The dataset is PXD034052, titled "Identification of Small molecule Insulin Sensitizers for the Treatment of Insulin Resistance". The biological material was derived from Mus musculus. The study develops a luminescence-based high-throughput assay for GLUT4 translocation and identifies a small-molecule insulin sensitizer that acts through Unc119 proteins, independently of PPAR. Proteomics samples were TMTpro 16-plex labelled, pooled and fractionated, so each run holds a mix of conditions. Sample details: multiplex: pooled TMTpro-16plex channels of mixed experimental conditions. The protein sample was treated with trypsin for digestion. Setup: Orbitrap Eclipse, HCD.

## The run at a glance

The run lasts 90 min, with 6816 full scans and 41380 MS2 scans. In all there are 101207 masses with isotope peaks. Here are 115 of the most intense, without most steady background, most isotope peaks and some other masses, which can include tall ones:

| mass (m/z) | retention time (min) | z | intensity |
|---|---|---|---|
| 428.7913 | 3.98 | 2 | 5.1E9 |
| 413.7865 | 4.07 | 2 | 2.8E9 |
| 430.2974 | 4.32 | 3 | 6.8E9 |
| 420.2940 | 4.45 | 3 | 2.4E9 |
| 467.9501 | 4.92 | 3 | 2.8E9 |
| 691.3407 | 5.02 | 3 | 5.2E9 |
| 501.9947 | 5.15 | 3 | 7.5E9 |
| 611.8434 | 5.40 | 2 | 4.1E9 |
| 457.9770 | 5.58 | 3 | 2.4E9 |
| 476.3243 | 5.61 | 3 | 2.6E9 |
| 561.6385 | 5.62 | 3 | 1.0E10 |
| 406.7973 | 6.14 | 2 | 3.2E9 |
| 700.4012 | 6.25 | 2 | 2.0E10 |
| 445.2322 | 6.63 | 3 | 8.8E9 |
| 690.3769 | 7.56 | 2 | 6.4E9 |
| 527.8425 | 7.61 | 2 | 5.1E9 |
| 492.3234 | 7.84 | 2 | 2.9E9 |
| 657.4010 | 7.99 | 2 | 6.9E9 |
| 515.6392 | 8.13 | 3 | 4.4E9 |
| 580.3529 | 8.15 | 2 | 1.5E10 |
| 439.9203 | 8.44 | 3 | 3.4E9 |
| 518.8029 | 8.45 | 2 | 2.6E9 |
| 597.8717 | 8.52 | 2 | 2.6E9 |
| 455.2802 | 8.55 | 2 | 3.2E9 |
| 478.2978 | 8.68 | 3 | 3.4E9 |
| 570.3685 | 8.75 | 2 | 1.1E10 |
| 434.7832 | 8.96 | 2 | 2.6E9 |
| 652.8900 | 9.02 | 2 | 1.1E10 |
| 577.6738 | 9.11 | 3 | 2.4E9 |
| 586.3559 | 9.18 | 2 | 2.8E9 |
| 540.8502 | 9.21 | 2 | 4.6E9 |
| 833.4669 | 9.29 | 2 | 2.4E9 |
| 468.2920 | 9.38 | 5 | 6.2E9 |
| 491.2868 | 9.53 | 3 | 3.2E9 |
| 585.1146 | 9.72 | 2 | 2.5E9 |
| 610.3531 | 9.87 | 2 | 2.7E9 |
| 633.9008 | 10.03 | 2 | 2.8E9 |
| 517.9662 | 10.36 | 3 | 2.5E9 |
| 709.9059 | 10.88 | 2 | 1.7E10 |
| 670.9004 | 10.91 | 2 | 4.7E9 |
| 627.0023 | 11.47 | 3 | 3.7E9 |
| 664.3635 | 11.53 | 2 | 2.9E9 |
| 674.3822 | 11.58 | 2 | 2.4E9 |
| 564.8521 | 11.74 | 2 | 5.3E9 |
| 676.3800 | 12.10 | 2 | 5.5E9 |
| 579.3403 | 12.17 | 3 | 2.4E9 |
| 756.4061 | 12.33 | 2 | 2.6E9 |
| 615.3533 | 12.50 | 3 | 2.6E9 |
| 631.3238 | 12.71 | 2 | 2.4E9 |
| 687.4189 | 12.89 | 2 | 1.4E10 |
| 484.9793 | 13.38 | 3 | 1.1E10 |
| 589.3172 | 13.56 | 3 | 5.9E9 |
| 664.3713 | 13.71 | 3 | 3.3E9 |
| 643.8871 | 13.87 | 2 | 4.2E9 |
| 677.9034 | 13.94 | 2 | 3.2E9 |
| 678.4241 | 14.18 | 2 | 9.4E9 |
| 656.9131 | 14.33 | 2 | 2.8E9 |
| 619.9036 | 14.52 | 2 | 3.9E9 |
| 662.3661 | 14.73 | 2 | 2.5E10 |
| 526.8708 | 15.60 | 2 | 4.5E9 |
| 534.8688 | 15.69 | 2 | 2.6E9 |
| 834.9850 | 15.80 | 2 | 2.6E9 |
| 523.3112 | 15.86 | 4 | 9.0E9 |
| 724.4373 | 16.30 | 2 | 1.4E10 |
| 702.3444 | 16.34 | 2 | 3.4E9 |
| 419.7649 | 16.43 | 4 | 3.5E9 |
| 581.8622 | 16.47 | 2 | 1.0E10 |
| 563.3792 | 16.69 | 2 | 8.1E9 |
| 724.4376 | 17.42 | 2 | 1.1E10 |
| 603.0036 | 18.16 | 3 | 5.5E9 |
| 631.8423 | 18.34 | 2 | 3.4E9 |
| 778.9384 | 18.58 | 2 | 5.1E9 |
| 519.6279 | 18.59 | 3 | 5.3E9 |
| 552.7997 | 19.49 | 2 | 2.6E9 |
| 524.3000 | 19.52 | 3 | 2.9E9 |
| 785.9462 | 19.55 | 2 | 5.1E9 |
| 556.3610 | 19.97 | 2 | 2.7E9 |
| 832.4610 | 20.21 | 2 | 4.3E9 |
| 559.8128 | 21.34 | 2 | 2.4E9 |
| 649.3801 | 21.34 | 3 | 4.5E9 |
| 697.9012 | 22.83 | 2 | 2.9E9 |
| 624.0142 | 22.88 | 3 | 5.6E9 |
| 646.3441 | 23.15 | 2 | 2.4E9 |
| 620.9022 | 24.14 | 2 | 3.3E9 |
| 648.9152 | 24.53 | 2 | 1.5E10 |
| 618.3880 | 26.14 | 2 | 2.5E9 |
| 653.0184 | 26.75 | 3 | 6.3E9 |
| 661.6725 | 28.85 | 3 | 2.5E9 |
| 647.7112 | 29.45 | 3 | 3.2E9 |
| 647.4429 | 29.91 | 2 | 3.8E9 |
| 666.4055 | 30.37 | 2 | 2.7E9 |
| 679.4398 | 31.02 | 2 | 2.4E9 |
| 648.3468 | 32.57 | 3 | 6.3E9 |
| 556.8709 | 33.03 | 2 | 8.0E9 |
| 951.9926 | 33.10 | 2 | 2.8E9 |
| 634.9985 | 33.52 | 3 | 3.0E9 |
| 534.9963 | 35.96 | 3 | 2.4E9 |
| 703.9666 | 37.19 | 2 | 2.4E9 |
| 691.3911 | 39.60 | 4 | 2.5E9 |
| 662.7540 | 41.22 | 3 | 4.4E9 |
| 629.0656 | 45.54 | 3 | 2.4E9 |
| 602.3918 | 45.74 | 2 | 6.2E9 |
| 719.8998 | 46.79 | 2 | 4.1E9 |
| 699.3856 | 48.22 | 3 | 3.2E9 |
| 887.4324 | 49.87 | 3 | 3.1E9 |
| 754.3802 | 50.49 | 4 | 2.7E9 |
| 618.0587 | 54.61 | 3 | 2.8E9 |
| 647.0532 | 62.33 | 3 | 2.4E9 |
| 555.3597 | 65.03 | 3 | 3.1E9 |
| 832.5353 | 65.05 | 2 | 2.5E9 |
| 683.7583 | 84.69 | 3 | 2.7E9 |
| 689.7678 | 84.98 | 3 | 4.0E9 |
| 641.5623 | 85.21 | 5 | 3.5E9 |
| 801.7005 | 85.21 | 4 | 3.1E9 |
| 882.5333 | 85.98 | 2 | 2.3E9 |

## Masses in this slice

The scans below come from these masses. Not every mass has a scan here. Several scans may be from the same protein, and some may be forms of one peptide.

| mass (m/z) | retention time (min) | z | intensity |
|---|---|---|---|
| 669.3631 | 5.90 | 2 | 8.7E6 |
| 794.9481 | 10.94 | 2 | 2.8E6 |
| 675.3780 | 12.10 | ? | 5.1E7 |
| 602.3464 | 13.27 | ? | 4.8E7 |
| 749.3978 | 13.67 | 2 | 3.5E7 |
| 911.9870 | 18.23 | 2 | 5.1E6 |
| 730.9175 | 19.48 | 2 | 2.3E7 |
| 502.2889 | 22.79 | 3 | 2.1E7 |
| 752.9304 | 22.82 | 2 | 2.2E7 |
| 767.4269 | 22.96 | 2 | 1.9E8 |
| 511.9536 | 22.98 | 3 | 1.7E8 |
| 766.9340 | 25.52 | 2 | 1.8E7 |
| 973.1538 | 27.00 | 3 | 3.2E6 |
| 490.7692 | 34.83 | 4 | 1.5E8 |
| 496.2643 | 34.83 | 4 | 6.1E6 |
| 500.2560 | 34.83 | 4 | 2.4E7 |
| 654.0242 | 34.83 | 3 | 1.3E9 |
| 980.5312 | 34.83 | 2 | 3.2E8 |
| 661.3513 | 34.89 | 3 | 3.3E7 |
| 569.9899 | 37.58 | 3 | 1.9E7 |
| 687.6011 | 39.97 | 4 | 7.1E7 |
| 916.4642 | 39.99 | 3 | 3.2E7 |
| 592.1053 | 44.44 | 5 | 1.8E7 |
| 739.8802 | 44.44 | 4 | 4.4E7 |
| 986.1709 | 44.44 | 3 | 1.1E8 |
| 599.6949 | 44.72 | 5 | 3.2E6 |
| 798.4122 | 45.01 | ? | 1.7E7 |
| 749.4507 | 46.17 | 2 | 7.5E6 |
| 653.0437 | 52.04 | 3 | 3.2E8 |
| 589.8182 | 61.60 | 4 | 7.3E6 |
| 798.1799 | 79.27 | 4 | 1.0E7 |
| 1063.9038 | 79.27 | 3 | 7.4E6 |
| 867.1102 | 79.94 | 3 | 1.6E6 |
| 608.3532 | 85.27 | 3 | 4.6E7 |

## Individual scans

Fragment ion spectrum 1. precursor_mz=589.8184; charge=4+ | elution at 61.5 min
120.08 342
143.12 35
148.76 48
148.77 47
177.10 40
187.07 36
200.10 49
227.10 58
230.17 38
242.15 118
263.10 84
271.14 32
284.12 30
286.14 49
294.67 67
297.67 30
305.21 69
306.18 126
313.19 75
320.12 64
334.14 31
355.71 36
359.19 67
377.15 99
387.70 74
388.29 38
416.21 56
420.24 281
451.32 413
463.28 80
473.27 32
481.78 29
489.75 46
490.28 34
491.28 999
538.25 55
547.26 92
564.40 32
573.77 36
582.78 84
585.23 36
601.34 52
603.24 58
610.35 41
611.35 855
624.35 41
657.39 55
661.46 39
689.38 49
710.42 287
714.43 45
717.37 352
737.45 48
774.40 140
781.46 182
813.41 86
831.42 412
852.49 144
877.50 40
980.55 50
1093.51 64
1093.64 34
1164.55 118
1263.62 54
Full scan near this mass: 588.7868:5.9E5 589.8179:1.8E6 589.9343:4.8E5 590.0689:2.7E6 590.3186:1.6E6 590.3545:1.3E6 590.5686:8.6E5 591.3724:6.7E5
Annotation: 451.32 is y1, 611.35 is y2, 306.18 is y2^2, 710.42 is y3, 355.71 is y3^2, 781.46 is y4, 852.49 is y5, 980.55 is y6, 1093.64 is y7, 420.24 is b1, 491.28 is b2, 717.37 is b4, 774.40 is b5, 831.42 is b6, 1093.51 is b8, 1164.55 is b9, 1263.62 is b10, 297.67 is y2-17^2, 473.27 is b2-18, 813.41 is b6-18, 463.28 is a2, 689.38 is a4, 187.07 is int EG, 200.10 is int QA, 227.10 is int PE, 242.15 is int LQ, 263.10 is int FD, 271.14 is int QAA, 284.12 is int PEG, 286.14 is int DAV, 313.19 is int LQA, 320.12 is int GFD, 334.14 is int FDA, 377.15 is int GGFD, 603.24 is int PEGGFD, 120.08 is Imm-F, 305.21 is whole tag
Peptide: [+304.2071]-DAPEGGFDAVLQAAVC[+57.0215]K[+304.2071] (confident)
Source protein: Integrin beta-5 (Itgb5, O70309)

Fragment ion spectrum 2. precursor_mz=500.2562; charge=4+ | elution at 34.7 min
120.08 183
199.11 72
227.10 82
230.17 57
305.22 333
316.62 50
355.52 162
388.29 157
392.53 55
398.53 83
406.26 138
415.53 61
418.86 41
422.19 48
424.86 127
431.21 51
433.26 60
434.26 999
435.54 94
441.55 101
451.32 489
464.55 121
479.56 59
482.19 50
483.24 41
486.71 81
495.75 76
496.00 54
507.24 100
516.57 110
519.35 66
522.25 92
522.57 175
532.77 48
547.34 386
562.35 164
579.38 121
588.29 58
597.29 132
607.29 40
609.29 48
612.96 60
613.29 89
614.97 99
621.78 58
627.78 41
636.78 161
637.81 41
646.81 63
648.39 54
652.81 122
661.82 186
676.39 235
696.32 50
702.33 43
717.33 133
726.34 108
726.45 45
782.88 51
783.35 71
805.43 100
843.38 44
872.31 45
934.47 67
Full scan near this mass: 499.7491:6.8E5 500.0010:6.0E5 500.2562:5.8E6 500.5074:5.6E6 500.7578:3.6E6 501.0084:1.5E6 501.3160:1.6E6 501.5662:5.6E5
Annotation: no ion series assigned
Peptide: no confident match

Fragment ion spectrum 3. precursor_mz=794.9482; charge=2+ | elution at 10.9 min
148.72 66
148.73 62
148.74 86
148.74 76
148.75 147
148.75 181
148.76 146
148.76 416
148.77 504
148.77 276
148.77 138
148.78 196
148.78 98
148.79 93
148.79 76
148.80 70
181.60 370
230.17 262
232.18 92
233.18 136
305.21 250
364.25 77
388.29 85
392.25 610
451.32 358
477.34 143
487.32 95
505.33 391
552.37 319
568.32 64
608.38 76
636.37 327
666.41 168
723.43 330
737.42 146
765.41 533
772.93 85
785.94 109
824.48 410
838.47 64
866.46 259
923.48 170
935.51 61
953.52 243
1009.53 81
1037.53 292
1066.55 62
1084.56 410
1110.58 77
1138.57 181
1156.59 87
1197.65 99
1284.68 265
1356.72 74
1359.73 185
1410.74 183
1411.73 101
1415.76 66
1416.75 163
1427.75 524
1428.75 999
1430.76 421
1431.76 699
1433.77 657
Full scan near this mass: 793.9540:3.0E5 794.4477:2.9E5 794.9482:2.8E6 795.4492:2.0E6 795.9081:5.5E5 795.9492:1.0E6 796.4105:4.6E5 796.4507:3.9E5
Annotation: 451.32 is y1, 552.37 is y2, 666.41 is y3, 723.43 is y4, 824.48 is y5, 953.52 is y6, 1084.56 is y7, 1197.65 is y8, 392.25 is b1, 505.33 is b2, 636.37 is b3, 765.41 is b4, 866.46 is b5, 923.48 is b6, 1037.53 is b7, 1138.57 is b8, 935.51 is y6-18, 1066.55 is y7-18, 487.32 is b2-18, 364.25 is a1, 477.34 is a2, 608.38 is a3, 737.42 is a4, 838.47 is a5, 1009.53 is a7, 1110.58 is a8, 785.94 is parent-18^2, 305.21 is whole tag
Peptide: [+304.2071]-SIMETGNTK[+304.2071] (confident)
Source protein: Pleiotropic regulator 1 (Plrg1, Q922V4)

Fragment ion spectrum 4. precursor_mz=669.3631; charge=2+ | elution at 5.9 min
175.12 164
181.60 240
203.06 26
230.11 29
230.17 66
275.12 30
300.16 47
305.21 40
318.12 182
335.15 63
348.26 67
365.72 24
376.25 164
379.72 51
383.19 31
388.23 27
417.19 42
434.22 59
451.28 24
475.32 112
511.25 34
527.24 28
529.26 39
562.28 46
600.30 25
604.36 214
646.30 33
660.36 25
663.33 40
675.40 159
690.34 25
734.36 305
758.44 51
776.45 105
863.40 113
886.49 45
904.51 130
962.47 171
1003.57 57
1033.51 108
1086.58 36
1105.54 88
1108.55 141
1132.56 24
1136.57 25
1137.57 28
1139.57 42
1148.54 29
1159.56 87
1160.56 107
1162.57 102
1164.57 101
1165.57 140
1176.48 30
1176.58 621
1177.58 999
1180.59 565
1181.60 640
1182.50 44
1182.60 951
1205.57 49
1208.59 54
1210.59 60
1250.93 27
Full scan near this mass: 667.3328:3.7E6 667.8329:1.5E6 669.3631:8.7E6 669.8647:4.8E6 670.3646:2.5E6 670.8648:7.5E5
Annotation: 175.12 is y1, 335.15 is y2, 434.22 is y3, 562.28 is y4, 663.33 is y5, 734.36 is y6, 863.40 is y7, 962.47 is y8, 376.25 is b1, 475.32 is b2, 604.36 is b3, 675.40 is b4, 776.45 is b5, 904.51 is b6, 1003.57 is b7, 318.12 is y2-17, 417.19 is y3-17, 646.30 is y5-17, 758.44 is b5-18, 886.49 is b6-18, 348.26 is a1, 660.36 is parent-18^2, 300.16 is int VEA, 305.21 is whole tag
Peptide: [+304.2071]-AVEATQVC[+57.0215]R (confident)
Source protein: Membrane-bound transcription factor site-2 protease (Mbtps2, Q8CHX6)

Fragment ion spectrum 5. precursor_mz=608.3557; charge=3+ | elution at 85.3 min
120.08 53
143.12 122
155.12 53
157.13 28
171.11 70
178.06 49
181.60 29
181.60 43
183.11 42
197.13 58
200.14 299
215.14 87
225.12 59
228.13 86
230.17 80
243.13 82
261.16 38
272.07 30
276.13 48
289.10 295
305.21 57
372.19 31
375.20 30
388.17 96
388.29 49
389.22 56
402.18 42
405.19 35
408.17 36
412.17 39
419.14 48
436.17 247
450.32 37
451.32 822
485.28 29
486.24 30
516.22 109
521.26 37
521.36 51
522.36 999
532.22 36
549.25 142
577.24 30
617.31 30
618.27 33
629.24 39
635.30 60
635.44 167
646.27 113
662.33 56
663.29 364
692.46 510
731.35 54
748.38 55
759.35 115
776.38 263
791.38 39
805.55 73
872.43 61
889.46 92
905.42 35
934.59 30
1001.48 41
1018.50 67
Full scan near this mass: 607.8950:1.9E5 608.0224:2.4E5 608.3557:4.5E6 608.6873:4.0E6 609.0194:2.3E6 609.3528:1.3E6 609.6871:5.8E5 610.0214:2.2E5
Annotation: 451.32 is y1, 522.36 is y2, 635.44 is y3, 692.46 is y4, 805.55 is y5, 934.59 is y6, 228.13 is b2, 388.17 is b3, 516.22 is b4, 663.29 is b5, 776.38 is b6, 889.46 is b7, 1018.50 is b8, 646.27 is b5-17, 759.35 is b6-17, 872.43 is b7-17, 1001.48 is b8-17, 200.14 is a2, 635.30 is a5, 748.38 is a6, 143.12 is int IG-28, 171.11 is int IG, 215.14 is int IE-28, 225.12 is int IE-18, 243.13 is int IE, 261.16 is int FL, 276.13 is int QF, 289.10 is int C[+57.0215]Q, 389.22 is int QFL, 402.18 is int IC[+57.0215]Q, 436.17 is int C[+57.0215]QF, 549.25 is int IC[+57.0215]QF, 120.08 is Imm-F, 305.21 is whole tag
Peptide: NIC[+57.0215]QFLIEIGLAK[+304.2071] (confident)
Source protein: Eukaryotic translation initiation factor 1 (Eif1, P48024)

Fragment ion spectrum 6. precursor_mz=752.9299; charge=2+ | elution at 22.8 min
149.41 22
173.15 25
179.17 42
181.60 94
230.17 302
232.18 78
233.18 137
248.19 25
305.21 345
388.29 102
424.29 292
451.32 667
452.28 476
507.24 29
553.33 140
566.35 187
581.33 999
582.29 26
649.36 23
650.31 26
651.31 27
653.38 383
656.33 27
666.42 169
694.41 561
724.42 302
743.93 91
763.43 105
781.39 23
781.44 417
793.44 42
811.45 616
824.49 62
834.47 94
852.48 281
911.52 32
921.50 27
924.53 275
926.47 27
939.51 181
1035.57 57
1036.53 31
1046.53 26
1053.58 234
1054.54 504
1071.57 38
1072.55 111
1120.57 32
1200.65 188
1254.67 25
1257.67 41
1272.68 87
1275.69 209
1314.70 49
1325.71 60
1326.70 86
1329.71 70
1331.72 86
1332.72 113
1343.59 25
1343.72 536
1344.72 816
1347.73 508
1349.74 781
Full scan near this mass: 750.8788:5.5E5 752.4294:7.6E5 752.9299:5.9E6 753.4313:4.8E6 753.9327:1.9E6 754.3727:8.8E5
Annotation: 451.32 is y1, 566.35 is y2, 653.38 is y3, 724.42 is y4, 811.45 is y5, 924.53 is y6, 1053.58 is y7, 452.28 is b1, 581.33 is b2, 694.41 is b3, 781.44 is b4, 852.48 is b5, 939.51 is b6, 1054.54 is b7, 793.44 is y5-18, 1035.57 is y7-18, 763.43 is b4-18, 834.47 is b5-18, 921.50 is b6-18, 1036.53 is b7-18, 424.29 is a1, 553.33 is a2, 666.42 is a3, 824.49 is a5, 911.52 is a6, 743.93 is parent-18^2, 305.21 is whole tag
Peptide: [+304.2071]-FEISASDK[+304.2071] (confident)
Source protein: Switch-associated protein 70 (Swap70, Q6A028)

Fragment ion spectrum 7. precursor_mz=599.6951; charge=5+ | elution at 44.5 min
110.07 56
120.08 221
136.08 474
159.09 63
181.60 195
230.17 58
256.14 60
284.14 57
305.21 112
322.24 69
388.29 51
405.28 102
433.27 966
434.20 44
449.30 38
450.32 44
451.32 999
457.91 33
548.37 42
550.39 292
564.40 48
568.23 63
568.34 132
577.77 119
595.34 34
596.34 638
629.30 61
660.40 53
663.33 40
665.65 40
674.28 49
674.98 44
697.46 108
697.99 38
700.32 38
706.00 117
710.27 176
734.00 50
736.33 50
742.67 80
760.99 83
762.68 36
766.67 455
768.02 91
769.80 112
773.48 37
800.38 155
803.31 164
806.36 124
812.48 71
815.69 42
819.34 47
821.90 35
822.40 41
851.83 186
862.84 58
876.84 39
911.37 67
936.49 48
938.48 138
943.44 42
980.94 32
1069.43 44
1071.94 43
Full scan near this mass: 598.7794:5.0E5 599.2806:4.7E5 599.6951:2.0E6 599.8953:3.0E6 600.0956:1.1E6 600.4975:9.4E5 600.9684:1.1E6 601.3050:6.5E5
Annotation: 451.32 is y1, 550.39 is y2, 697.46 is y3, 812.48 is y4, 706.00 is y15^3, 768.02 is y16^3, 800.38 is y17^3, 433.27 is b1, 596.34 is b2, 936.49 is b5, 405.28 is a1, 568.34 is a2, 256.14 is int PW-28, 284.14 is int PW, 110.07 is Imm-H, 120.08 is Imm-F, 136.08 is Imm-Y, 159.09 is Imm-W, 305.21 is whole tag
Peptide: [+304.2071]-QYPWGVVQVENENHC[+57.0215]DFVK[+304.2071] plus a calcium ion in place of two protons (+37.947 Da), site not determined (probable)
Source protein: Septin-11 (Septin11, Q8C1B7) (or a close relative)

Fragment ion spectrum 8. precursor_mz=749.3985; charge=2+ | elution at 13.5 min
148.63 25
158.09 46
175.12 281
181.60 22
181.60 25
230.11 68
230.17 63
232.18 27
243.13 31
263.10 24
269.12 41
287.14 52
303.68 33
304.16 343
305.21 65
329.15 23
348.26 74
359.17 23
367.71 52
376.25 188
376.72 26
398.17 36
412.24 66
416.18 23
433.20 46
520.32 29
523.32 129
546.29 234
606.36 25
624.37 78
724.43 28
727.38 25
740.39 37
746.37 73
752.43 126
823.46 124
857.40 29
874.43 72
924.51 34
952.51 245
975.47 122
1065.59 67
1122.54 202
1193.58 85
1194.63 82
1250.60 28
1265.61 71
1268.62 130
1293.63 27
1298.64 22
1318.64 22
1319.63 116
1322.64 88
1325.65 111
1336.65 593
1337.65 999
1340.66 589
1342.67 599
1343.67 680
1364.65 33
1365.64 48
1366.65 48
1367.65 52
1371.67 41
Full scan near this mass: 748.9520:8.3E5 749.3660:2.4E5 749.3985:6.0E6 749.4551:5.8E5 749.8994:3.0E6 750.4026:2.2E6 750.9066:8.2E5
Annotation: 175.12 is y1, 304.16 is y2, 433.20 is y3, 546.29 is y4, 746.37 is y6, 874.43 is y7, 975.47 is y8, 1122.54 is y9, 376.25 is b1, 523.32 is b2, 624.37 is b3, 752.43 is b4, 823.46 is b5, 952.51 is b6, 1065.59 is b7, 1194.63 is b8, 158.09 is y1-17, 287.14 is y2-17, 416.18 is y3-17, 857.40 is y7-17, 606.36 is b3-18, 348.26 is a1, 724.43 is a4, 924.51 is a6, 740.39 is parent-18^2, 329.15 is int QAE, 305.21 is whole tag
Peptide: [+304.2071]-AFTQAELEER (confident)
Source protein: Switch-associated protein 70 (Swap70, Q6A028)

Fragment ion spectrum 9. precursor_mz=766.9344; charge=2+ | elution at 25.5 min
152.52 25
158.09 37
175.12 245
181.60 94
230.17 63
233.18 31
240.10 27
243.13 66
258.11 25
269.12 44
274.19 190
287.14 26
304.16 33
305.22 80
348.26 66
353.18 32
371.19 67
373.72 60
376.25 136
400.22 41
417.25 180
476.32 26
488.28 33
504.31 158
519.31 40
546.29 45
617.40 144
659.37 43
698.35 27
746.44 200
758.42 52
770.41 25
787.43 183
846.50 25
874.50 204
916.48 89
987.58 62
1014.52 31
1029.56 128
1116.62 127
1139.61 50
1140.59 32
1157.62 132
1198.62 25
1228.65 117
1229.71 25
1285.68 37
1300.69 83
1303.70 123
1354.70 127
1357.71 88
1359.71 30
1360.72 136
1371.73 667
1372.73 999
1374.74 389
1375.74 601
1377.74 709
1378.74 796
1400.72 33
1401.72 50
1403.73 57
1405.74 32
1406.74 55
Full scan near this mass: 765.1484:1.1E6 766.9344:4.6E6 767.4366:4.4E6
Annotation: 175.12 is y1, 304.16 is y2, 417.25 is y3, 546.29 is y4, 659.37 is y5, 787.43 is y6, 916.48 is y7, 1029.56 is y8, 1157.62 is y9, 376.25 is b1, 504.31 is b2, 617.40 is b3, 746.44 is b4, 874.50 is b5, 987.58 is b6, 1116.62 is b7, 1229.71 is b8, 158.09 is y1-17, 287.14 is y2-17, 400.22 is y3-17, 770.41 is y6-17, 1139.61 is y9-18, 1140.59 is y9-17, 348.26 is a1, 476.32 is a2, 846.50 is a5, 758.42 is parent-17^2, 353.18 is int QLE-18, 371.19 is int QLE, 305.22 is whole tag
Peptide: [+304.2071]-AQLEQLELER (confident)
Source protein: Switch-associated protein 70 (Swap70, Q6A028)

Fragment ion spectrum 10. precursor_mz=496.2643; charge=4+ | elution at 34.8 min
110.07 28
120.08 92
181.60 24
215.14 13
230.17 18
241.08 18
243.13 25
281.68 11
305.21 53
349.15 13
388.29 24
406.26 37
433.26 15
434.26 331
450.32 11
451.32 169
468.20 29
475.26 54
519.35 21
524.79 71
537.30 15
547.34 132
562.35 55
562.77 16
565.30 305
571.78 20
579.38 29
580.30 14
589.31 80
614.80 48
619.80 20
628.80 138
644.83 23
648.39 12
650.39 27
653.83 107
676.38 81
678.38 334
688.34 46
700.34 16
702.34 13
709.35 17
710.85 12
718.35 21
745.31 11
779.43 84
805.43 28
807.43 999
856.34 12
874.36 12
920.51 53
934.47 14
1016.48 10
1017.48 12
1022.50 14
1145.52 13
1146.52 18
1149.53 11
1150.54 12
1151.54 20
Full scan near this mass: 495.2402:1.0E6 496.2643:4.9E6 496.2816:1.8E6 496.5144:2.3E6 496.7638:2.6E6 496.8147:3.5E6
Annotation: no ion series assigned
Peptide: no reliable match

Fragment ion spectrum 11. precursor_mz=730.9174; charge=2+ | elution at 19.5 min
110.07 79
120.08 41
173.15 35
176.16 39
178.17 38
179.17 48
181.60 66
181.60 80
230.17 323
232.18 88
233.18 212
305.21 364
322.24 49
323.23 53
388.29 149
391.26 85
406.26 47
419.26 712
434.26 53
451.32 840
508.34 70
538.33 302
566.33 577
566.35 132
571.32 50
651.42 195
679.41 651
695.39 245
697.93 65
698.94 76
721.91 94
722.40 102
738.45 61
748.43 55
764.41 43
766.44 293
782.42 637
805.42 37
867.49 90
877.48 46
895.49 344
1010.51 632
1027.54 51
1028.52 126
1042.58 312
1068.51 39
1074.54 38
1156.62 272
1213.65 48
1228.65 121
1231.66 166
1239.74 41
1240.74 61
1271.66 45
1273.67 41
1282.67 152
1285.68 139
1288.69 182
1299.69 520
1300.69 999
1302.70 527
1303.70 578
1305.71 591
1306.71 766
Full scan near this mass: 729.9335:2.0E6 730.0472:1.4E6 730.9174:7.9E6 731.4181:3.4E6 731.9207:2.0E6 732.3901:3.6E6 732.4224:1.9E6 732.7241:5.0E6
Annotation: 451.32 is y1, 566.35 is y2, 695.39 is y3, 782.42 is y4, 1042.58 is y6, 419.26 is b1, 566.33 is b2, 679.41 is b3, 766.44 is b4, 1010.51 is b6, 764.41 is y4-18, 748.43 is b4-18, 877.48 is b5-18, 391.26 is a1, 538.33 is a2, 651.42 is a3, 738.45 is a4, 721.91 is parent-18^2, 722.40 is parent-17^2, 120.08 is Imm-F, 305.21 is whole tag
Peptide: [+304.2071]-NFLSEDK[+304.2071] (confident)
Source protein: Switch-associated protein 70 (Swap70, Q6A028) (or a close relative)

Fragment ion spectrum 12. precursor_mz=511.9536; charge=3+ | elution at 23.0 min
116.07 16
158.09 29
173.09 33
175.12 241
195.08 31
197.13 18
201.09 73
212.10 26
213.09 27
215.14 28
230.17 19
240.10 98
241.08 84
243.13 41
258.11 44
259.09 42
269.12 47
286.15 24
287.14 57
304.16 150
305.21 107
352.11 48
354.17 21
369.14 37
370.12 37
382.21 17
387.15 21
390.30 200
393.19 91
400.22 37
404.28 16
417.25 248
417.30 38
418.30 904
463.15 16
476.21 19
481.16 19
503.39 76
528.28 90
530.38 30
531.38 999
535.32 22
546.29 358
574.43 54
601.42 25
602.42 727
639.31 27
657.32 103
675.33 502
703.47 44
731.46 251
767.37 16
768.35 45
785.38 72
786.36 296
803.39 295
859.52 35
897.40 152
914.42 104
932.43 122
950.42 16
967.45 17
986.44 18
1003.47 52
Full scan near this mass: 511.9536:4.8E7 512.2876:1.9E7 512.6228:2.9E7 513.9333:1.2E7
Annotation: 175.12 is y1, 304.16 is y2, 417.25 is y3, 546.29 is y4, 675.33 is y5, 803.39 is y6, 932.43 is y7, 1003.47 is y8, 418.30 is b1, 531.38 is b2, 602.42 is b3, 731.46 is b4, 859.52 is b5, 158.09 is y1-17, 286.15 is y2-18, 287.14 is y2-17, 400.22 is y3-17, 528.28 is y4-18, 657.32 is y5-18, 785.38 is y6-18, 786.36 is y6-17, 393.19 is y6-18^2, 914.42 is y7-18, 986.44 is y8-17, 390.30 is a1, 503.39 is a2, 574.43 is a3, 703.47 is a4, 173.09 is int AE-28, 201.09 is int AE, 215.14 is int EL-28, 240.10 is int EQ-18, 241.08 is int EE-18, 243.13 is int EL, 258.11 is int EQ, 259.09 is int EE, 369.14 is int EQE-18, 387.15 is int EQE, 305.21 is whole tag
Peptide: [+304.2071]-LLAEQEELER (confident)
Source protein: Switch-associated protein 70 (Swap70, Q6A028)

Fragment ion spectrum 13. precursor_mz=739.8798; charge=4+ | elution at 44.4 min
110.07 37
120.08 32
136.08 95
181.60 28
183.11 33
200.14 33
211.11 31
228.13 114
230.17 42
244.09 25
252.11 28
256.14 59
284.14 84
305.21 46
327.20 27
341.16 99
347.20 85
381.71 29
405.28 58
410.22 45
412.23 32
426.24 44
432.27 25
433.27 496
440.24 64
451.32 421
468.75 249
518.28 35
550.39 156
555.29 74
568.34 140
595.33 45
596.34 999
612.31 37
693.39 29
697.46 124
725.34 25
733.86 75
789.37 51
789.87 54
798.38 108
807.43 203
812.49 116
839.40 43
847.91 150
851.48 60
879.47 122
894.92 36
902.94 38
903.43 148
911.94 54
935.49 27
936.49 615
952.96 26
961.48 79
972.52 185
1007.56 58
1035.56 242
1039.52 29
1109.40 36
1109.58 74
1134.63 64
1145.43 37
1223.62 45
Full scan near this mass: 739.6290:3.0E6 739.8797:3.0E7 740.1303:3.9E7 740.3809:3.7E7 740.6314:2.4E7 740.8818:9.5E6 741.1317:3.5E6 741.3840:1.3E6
Against scan 7, the neutral mass is about 37.95 Da lighter. The peaks in common include that scan's b1, b2, b5, y1, y2, y3 and y4.
Annotation: 451.32 is y1, 550.39 is y2, 697.46 is y3, 812.49 is y4, 972.52 is y5, 1109.58 is y6, 555.29 is y6^2, 1223.62 is y7, 612.31 is y7^2, 733.86 is y9^2, 798.38 is y10^2, 847.91 is y11^2, 911.94 is y12^2, 961.48 is y13^2, 1039.52 is y15^2, 433.27 is b1, 596.34 is b2, 693.39 is b3, 879.47 is b4, 936.49 is b5, 1035.56 is b6, 1134.63 is b7, 725.34 is y9-17^2, 789.37 is y10-18^2, 789.87 is y10-17^2, 839.40 is y11-17^2, 902.94 is y12-18^2, 903.43 is y12-17^2, 952.96 is y13-17^2, 405.28 is a1, 568.34 is a2, 851.48 is a4, 1007.56 is a6, 200.14 is int VQ-28, 228.13 is int VQ, 244.09 is int EN, 252.11 is int NH, 256.14 is int PW-28, 284.14 is int PW, 327.20 is int VVQ, 341.16 is int PWG, 110.07 is Imm-H, 120.08 is Imm-F, 136.08 is Imm-Y, 305.21 is whole tag
Peptide: [+304.2071]-QYPWGVVQVENENHC[+57.0215]DFVK[+304.2071] (confident)
Source protein: Septin-11 (Septin11, Q8C1B7) (or a close relative)

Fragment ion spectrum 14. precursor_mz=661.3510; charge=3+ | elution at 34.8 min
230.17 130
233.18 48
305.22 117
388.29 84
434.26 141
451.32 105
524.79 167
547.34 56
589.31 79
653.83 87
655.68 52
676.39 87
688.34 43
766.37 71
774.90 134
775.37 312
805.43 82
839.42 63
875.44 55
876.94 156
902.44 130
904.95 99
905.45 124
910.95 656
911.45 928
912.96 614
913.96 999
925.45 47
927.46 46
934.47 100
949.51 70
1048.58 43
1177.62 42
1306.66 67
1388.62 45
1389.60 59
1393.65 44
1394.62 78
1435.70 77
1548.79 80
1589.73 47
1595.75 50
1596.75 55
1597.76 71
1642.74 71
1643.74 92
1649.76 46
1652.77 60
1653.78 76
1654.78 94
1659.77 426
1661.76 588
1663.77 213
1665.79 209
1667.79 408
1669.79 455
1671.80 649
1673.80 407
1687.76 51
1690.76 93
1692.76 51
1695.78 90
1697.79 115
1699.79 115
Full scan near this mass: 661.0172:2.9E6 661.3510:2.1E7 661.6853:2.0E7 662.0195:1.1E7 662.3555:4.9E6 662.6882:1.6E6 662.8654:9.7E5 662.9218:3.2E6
Annotation: no ion series assigned
Peptide: none found

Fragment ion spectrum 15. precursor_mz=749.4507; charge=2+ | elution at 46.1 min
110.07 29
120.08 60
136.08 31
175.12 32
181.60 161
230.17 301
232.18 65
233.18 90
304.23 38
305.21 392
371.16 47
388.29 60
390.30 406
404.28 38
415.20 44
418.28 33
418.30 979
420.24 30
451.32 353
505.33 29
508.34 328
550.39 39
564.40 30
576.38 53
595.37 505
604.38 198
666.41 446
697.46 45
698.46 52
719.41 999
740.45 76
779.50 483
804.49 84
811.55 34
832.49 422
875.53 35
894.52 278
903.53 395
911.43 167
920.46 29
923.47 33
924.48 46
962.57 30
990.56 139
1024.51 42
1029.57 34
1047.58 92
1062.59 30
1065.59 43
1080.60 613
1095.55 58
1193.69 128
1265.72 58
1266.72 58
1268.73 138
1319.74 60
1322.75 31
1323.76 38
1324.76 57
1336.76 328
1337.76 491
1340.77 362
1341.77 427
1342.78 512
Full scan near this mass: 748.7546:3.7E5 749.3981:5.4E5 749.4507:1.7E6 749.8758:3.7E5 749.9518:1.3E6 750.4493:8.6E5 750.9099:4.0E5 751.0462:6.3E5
Annotation: 451.32 is y1, 508.34 is y2, 595.37 is y3, 666.41 is y4, 779.50 is y5, 894.52 is y6, 1080.60 is y7, 418.30 is b1, 604.38 is b2, 719.41 is b3, 832.49 is b4, 903.53 is b5, 990.56 is b6, 1047.58 is b7, 1062.59 is y7-18, 1029.57 is b7-18, 390.30 is a1, 576.38 is a2, 804.49 is a4, 875.53 is a5, 962.57 is a6, 740.45 is parent-18^2, 415.20 is int WDL, 305.21 is whole tag
Peptide: [+304.2071]-IWDLASGK[+304.2071] (confident)
Source protein: Pleiotropic regulator 1 (Plrg1, Q922V4)

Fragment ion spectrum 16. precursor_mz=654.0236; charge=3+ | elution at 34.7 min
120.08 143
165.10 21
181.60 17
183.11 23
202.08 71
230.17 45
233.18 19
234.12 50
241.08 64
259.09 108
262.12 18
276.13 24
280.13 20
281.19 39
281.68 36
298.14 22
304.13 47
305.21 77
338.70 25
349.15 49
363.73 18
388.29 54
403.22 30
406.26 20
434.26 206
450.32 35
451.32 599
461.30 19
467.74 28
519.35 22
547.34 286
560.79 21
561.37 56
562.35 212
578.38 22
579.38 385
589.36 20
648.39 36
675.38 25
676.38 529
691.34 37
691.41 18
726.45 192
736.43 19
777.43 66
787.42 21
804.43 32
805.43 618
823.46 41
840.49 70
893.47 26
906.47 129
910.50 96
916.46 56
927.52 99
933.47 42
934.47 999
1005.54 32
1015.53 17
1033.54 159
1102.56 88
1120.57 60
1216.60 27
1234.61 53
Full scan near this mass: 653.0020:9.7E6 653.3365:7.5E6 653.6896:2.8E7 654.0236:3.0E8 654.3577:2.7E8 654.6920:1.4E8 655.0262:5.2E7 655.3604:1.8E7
Annotation: 451.32 is y1, 579.38 is y2, 726.45 is y3, 363.73 is y3^2, 840.49 is y4, 927.52 is y5, 434.26 is b1, 547.34 is b2, 676.38 is b3, 805.43 is b4, 934.47 is b5, 1033.54 is b6, 1120.57 is b7, 1234.61 is b8, 561.37 is y2-18, 562.35 is y2-17, 281.68 is y2-17^2, 823.46 is y4-17, 910.50 is y5-17, 787.42 is b4-18, 916.46 is b5-18, 1015.53 is b6-18, 1102.56 is b7-18, 1216.60 is b8-18, 406.26 is a1, 519.35 is a2, 648.39 is a3, 777.43 is a4, 906.47 is a5, 1005.54 is a6, 202.08 is int SN, 234.12 is int NF-28, 241.08 is int EE-18, 259.09 is int EE, 262.12 is int NF, 276.13 is int FQ, 349.15 is int SNF, 120.08 is Imm-F, 305.21 is whole tag
Peptide: [+304.2071]-ELEEEVSNFQK[+304.2071] (confident)
Source protein: Septin-11 (Septin11, Q8C1B7)

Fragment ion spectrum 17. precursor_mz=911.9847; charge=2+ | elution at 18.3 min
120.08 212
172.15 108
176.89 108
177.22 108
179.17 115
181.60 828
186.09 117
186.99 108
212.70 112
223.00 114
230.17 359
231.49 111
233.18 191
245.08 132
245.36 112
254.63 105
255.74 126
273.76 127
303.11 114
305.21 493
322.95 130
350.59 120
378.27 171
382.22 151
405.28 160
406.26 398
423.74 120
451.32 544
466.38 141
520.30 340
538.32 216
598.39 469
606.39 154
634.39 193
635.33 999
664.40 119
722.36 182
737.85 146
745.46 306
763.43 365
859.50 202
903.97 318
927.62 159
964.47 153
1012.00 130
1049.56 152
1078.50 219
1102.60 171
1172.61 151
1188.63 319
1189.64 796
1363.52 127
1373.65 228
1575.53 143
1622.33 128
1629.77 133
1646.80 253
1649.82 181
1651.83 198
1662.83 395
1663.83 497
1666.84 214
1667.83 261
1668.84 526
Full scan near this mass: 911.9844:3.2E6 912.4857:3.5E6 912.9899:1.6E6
Annotation: 451.32 is y1, 598.39 is y2, 745.46 is y3, 859.50 is y4, 1188.63 is y7, 406.26 is b1, 520.30 is b2, 635.33 is b3, 722.36 is b4, 964.47 is b6, 1078.50 is b7, 378.27 is a1, 120.08 is Imm-F, 305.21 is whole tag
Peptide: [+304.2071]-TNN[+0.9840]SNQNFFK[+304.2071] (confident)
Source protein: General vesicular transport factor p115 (Uso1, Q9Z1Z0)

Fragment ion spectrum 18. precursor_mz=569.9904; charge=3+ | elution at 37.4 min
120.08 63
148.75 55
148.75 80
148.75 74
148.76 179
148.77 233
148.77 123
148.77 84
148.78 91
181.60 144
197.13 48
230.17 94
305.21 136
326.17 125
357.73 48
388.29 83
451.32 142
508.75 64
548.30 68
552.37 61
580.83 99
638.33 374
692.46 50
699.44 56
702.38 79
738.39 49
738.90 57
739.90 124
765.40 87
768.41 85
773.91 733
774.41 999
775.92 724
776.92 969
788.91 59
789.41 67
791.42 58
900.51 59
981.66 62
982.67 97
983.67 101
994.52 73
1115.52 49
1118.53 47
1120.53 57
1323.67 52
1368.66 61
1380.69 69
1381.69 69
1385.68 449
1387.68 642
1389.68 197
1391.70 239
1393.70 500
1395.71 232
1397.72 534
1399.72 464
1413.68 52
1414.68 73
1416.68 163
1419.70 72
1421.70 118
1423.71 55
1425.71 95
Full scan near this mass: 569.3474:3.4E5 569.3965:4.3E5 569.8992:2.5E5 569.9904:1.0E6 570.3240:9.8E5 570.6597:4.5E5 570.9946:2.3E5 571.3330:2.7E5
Annotation: no ion series assigned
Peptide: no reliable match

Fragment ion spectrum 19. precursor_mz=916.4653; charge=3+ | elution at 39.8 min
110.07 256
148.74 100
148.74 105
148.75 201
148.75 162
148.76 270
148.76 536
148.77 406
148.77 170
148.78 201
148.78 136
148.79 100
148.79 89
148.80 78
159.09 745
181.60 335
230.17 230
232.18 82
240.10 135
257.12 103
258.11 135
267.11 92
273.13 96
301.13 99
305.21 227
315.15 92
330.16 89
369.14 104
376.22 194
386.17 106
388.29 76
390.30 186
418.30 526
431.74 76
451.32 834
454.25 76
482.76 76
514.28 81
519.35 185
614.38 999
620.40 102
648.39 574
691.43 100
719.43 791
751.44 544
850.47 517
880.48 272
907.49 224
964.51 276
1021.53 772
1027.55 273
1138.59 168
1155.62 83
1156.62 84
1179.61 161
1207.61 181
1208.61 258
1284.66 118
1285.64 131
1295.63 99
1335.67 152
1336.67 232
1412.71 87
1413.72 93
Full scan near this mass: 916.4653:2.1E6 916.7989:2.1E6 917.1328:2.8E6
Annotation: 451.32 is y1, 614.38 is y2, 751.44 is y3, 376.22 is y3^2, 880.48 is y4, 1027.55 is y5, 514.28 is y5^2, 1155.62 is y6, 1284.66 is y7, 1412.71 is y8, 418.30 is b1, 519.35 is b2, 648.39 is b3, 719.43 is b4, 850.47 is b5, 907.49 is b6, 964.51 is b7, 1021.53 is b8, 1207.61 is b9, 1335.67 is b10, 431.74 is y4-18^2, 1138.59 is y6-17, 390.30 is a1, 620.40 is a3, 691.43 is a4, 1179.61 is a9, 240.10 is int QE-18, 257.12 is int QQ, 258.11 is int QE, 267.11 is int EH, 273.13 is int HY-28, 301.13 is int HY, 315.15 is int WQ, 386.17 is int QQE, 110.07 is Imm-H, 159.09 is Imm-W, 305.21 is whole tag, 1156.62 is y6 iso1, 1208.61 is b9 iso1, 1336.67 is b10 iso1, 1413.72 is y8 iso1
Peptide: [+304.2071]-LTEAMGGGWQQEQFEHYK[+304.2071] (confident)
Source protein: Switch-associated protein 70 (Swap70, Q6A028)

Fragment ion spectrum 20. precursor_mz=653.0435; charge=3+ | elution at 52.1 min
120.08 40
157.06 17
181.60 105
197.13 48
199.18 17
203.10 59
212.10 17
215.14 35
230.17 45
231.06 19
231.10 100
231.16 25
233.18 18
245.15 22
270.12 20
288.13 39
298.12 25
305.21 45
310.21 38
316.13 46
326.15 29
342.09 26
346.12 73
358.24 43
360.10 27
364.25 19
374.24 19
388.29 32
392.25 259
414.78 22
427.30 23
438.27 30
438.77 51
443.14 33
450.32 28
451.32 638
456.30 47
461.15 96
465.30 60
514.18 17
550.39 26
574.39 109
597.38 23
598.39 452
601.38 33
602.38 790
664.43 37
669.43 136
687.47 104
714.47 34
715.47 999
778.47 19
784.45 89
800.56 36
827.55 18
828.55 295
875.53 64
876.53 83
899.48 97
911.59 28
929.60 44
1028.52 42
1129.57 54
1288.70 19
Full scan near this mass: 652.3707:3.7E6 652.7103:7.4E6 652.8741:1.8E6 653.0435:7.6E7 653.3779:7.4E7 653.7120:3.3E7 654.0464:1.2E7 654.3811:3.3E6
Annotation: 451.32 is y1, 598.39 is y2, 669.43 is y3, 784.45 is y4, 899.48 is y5, 1028.52 is y6, 1129.57 is y7, 392.25 is b1, 602.38 is b3, 715.47 is b4, 828.55 is b5, 929.60 is b6, 1288.70 is b9, 911.59 is b6-18, 364.25 is a1, 574.39 is a3, 687.47 is a4, 800.56 is a5, 197.13 is int IT-18, 203.10 is int TE-28, 215.14 is int IT, 231.06 is int DD, 231.10 is int TE, 342.09 is int EDD-18, 346.12 is int TED, 360.10 is int EDD, 461.15 is int TEDD, 120.08 is Imm-F, 305.21 is whole tag
Peptide: [+304.2071]-SPLLITEDDAFK[+304.2071] (confident)
Source protein: Switch-associated protein 70 (Swap70, Q6A028)

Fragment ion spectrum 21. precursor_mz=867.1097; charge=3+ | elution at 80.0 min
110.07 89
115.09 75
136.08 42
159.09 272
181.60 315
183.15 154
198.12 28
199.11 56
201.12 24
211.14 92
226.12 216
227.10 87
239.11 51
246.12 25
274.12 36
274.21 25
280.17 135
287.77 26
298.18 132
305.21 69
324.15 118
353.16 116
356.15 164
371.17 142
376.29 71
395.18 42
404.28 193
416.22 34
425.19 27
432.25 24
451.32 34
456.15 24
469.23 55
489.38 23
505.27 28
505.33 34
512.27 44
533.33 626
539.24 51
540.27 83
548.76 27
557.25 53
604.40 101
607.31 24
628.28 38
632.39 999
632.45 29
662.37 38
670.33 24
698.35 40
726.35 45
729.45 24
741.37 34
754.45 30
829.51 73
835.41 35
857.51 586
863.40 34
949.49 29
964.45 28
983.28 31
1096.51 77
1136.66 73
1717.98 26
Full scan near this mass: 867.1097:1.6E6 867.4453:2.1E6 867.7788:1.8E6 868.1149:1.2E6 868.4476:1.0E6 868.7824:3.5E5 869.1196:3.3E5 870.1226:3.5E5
Annotation: 371.17 is y3, 557.25 is y4, 628.28 is y5, 741.37 is y6, 1096.51 is y9, 548.76 is y9^2, 404.28 is b1, 533.33 is b2, 632.39 is b3, 729.45 is b4, 857.51 is b5, 353.16 is y3-18, 539.24 is y4-18, 863.40 is y14-17^2, 1136.66 is b8-18, 376.29 is a1, 505.33 is a2, 604.40 is a3, 829.51 is a5, 183.15 is int PL-28, 198.12 is int PQ-28, 199.11 is int PE-28, 201.12 is int LS, 211.14 is int PL, 226.12 is int PQ, 227.10 is int PE, 239.11 is int HT, 246.12 is int SW-28, 274.12 is int SW, 280.17 is int PLS-18, 298.18 is int PLS, 324.15 is int WH, 356.15 is int PEE, 395.18 is int AWH, 425.19 is int WHT, 469.23 is int PEEL, 540.27 is int PEELA, 726.35 is int PEELAW, 110.07 is Imm-H, 136.08 is Imm-Y, 159.09 is Imm-W, 305.21 is whole tag
Peptide: [+304.2071]-VEVPQPLSWYPEELAWHTN (confident)
Source protein: RNA cytosine C(5)-methyltransferase NSUN2 (Nsun2, Q1HFZ0)

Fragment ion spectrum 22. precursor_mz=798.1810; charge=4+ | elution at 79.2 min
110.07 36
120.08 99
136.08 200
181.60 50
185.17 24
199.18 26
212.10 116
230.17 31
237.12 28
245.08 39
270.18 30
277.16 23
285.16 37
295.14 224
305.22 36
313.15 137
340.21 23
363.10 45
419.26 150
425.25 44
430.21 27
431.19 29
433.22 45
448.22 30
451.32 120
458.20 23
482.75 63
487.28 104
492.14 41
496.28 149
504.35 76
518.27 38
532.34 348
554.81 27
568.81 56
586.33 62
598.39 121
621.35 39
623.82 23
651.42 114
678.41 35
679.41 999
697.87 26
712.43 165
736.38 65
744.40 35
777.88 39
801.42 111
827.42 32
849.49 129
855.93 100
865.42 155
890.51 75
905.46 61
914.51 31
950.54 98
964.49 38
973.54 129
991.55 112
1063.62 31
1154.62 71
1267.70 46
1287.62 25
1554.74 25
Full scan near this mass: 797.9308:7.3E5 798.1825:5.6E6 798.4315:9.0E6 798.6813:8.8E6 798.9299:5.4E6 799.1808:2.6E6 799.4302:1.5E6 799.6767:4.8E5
Annotation: 451.32 is y1, 598.39 is y2, 712.43 is y3, 849.49 is y4, 425.25 is y4^2, 950.54 is y5, 1063.62 is y6, 697.87 is y9^2, 777.88 is y10^2, 827.42 is y11^2, 855.93 is y12^2, 905.46 is y13^2, 419.26 is b1, 532.34 is b2, 679.41 is b3, 890.51 is b5, 991.55 is b6, 1154.62 is b7, 1267.70 is b8, 973.54 is b6-18, 504.35 is a2, 651.42 is a3, 212.10 is int PN, 245.08 is int DE, 270.18 is int IVG, 277.16 is int YL, 295.14 is int PNT-18, 313.15 is int PNT, 363.10 is int C[+57.0215]SD, 492.14 is int C[+57.0215]SDE, 110.07 is Imm-H, 120.08 is Imm-F, 136.08 is Imm-Y, 305.22 is whole tag
Peptide: [+304.2071]-NLFPNTYLIVGVC[+57.0215]SDELTHNFK[+304.2071] (confident)
Source protein: Choline-phosphate cytidylyltransferase A (Pcyt1a, P49586)

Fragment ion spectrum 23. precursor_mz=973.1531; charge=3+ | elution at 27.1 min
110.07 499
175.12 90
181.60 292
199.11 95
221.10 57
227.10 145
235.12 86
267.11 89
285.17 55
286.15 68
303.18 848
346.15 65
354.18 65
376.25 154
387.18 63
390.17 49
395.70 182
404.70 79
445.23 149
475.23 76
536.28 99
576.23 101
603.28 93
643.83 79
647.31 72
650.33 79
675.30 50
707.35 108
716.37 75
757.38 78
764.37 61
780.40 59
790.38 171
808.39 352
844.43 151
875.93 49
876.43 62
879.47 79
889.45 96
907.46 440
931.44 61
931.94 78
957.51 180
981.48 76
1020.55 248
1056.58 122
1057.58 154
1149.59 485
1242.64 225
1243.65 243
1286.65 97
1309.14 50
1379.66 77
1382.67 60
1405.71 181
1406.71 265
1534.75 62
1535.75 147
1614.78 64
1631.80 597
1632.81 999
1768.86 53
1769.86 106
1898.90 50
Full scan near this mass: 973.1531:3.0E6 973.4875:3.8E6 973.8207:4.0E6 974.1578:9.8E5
Annotation: 175.12 is y1, 303.18 is y2, 475.23 is y4, 603.28 is y5, 716.37 is y6, 844.43 is y7, 957.51 is y8, 1056.58 is y9, 1242.64 is y11, 1405.71 is y12, 1534.75 is y13, 1631.80 is y14, 1768.86 is y15, 376.25 is b1, 536.28 is b2, 650.33 is b3, 707.35 is b4, 808.39 is b5, 907.46 is b6, 1020.55 is b7, 1149.59 is b8, 1286.65 is b9, 643.83 is b9^2, 931.44 is b14^2, 285.17 is y2-18, 286.15 is y2-17, 1614.78 is y14-17, 875.93 is y15-18^2, 790.38 is b5-18, 889.45 is b6-18, 780.40 is a5, 879.47 is a6, 199.11 is int PE-28, 227.10 is int PE, 235.12 is int HP, 267.11 is int EH, 390.17 is int PEY, 576.23 is int PEYGE, 675.30 is int PEYGEV, 110.07 is Imm-H, 876.43 is y15-18^2 iso1, 931.94 is b14^2 iso1, 1057.58 is y9 iso1, 1243.65 is y11 iso1, 1406.71 is y12 iso1, 1632.81 is y14 iso1, 1769.86 is y15 iso1
Peptide: [+304.2071]-AC[+57.0215]NGTVIEHPEYGEVIQLQGDQR (confident)
Source protein: Eukaryotic translation initiation factor 1 (Eif1, P48024) (or a close relative)

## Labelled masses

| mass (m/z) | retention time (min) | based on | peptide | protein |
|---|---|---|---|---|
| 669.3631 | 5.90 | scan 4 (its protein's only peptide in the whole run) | [+304.2071]-AVEATQVC[+57.0215]R | Mbtps2 (rests on one peptide) |
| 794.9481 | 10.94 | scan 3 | [+304.2071]-SIMETGNTK[+304.2071] | Plrg1 |
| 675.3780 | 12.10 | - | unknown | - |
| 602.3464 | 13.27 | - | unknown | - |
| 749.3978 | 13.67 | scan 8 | [+304.2071]-AFTQAELEER | Swap70 |
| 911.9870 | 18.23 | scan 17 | [+304.2071]-TNN[+0.9840]SNQNFFK[+304.2071] | Uso1 |
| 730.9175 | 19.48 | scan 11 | [+304.2071]-NFLSEDK[+304.2071] | Swap70 (or a close relative) |
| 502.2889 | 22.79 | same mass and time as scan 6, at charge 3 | [+304.2071]-FEISASDK[+304.2071] | Swap70 |
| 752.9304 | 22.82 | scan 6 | [+304.2071]-FEISASDK[+304.2071] | Swap70 |
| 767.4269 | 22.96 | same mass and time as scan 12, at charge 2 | [+304.2071]-LLAEQEELER | Swap70 |
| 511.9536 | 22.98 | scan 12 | [+304.2071]-LLAEQEELER | Swap70 |
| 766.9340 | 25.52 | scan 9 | [+304.2071]-AQLEQLELER | Swap70 |
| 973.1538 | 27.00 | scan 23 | [+304.2071]-AC[+57.0215]NGTVIEHPEYGEVIQLQGDQR | Eif1 (or a close relative) |
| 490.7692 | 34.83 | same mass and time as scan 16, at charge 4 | [+304.2071]-ELEEEVSNFQK[+304.2071] | Septin11 |
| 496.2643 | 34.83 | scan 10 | unknown | - |
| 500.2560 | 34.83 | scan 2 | unknown | - |
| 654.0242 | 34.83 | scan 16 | [+304.2071]-ELEEEVSNFQK[+304.2071] | Septin11 |
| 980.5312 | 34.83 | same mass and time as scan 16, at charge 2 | [+304.2071]-ELEEEVSNFQK[+304.2071] | Septin11 |
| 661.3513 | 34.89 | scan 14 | unknown | - |
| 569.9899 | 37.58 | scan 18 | unknown | - |
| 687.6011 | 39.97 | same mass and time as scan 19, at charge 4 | [+304.2071]-LTEAMGGGWQQEQFEHYK[+304.2071] | Swap70 |
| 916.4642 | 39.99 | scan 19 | [+304.2071]-LTEAMGGGWQQEQFEHYK[+304.2071] | Swap70 |
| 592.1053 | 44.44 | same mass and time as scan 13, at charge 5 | [+304.2071]-QYPWGVVQVENENHC[+57.0215]DFVK[+304.2071] | Septin11 (or a close relative) |
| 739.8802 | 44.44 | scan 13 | [+304.2071]-QYPWGVVQVENENHC[+57.0215]DFVK[+304.2071] | Septin11 (or a close relative) |
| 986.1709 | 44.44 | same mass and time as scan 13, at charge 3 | [+304.2071]-QYPWGVVQVENENHC[+57.0215]DFVK[+304.2071] | Septin11 (or a close relative) |
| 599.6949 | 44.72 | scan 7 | [+304.2071]-QYPWGVVQVENENHC[+57.0215]DFVK[+304.2071] with a calcium ion in place of two protons (+37.947 Da); the site is not settled | Septin11 (or a close relative) |
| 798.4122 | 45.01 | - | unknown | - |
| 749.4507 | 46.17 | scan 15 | [+304.2071]-IWDLASGK[+304.2071] | Plrg1 |
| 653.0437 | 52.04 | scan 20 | [+304.2071]-SPLLITEDDAFK[+304.2071] | Swap70 |
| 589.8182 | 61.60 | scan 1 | [+304.2071]-DAPEGGFDAVLQAAVC[+57.0215]K[+304.2071] | Itgb5 |
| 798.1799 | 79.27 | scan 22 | [+304.2071]-NLFPNTYLIVGVC[+57.0215]SDELTHNFK[+304.2071] | Pcyt1a |
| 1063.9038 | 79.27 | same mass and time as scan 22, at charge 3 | [+304.2071]-NLFPNTYLIVGVC[+57.0215]SDELTHNFK[+304.2071] | Pcyt1a |
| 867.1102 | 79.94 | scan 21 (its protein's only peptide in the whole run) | [+304.2071]-VEVPQPLSWYPEELAWHTN | Nsun2 (rests on one peptide) |
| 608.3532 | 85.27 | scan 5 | NIC[+57.0215]QFLIEIGLAK[+304.2071] | Eif1 |

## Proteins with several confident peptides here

- Scans 3 and 15: 2 peptides of Pleiotropic regulator 1 (Plrg1, Q922V4). These scans cover residues 164-172 and 229-236 of its 513 residues.
- Scans 5 and 23: 2 peptides of Eukaryotic translation initiation factor 1 (Eif1, P48024). These scans cover residues 68-90 and 92-104 of its 113 residues. 1 of the peptides could also come from a close relative.
- Scans 6, 8, 9, 11, 12, 19 and 20: 7 peptides of Switch-associated protein 70 (Swap70, Q6A028). These scans cover residues 106-117, 123-129, 146-163, 284-291, 330-339, 501-510 and 565-574 of its 585 residues. 1 of the peptides could also come from a close relative.
- Scans 7, 13 and 16: 2 peptides of Septin-11 (Septin11, Q8C1B7). These scans cover residues 254-272 and 387-397 of its 431 residues. 1 of the peptides could also come from a close relative.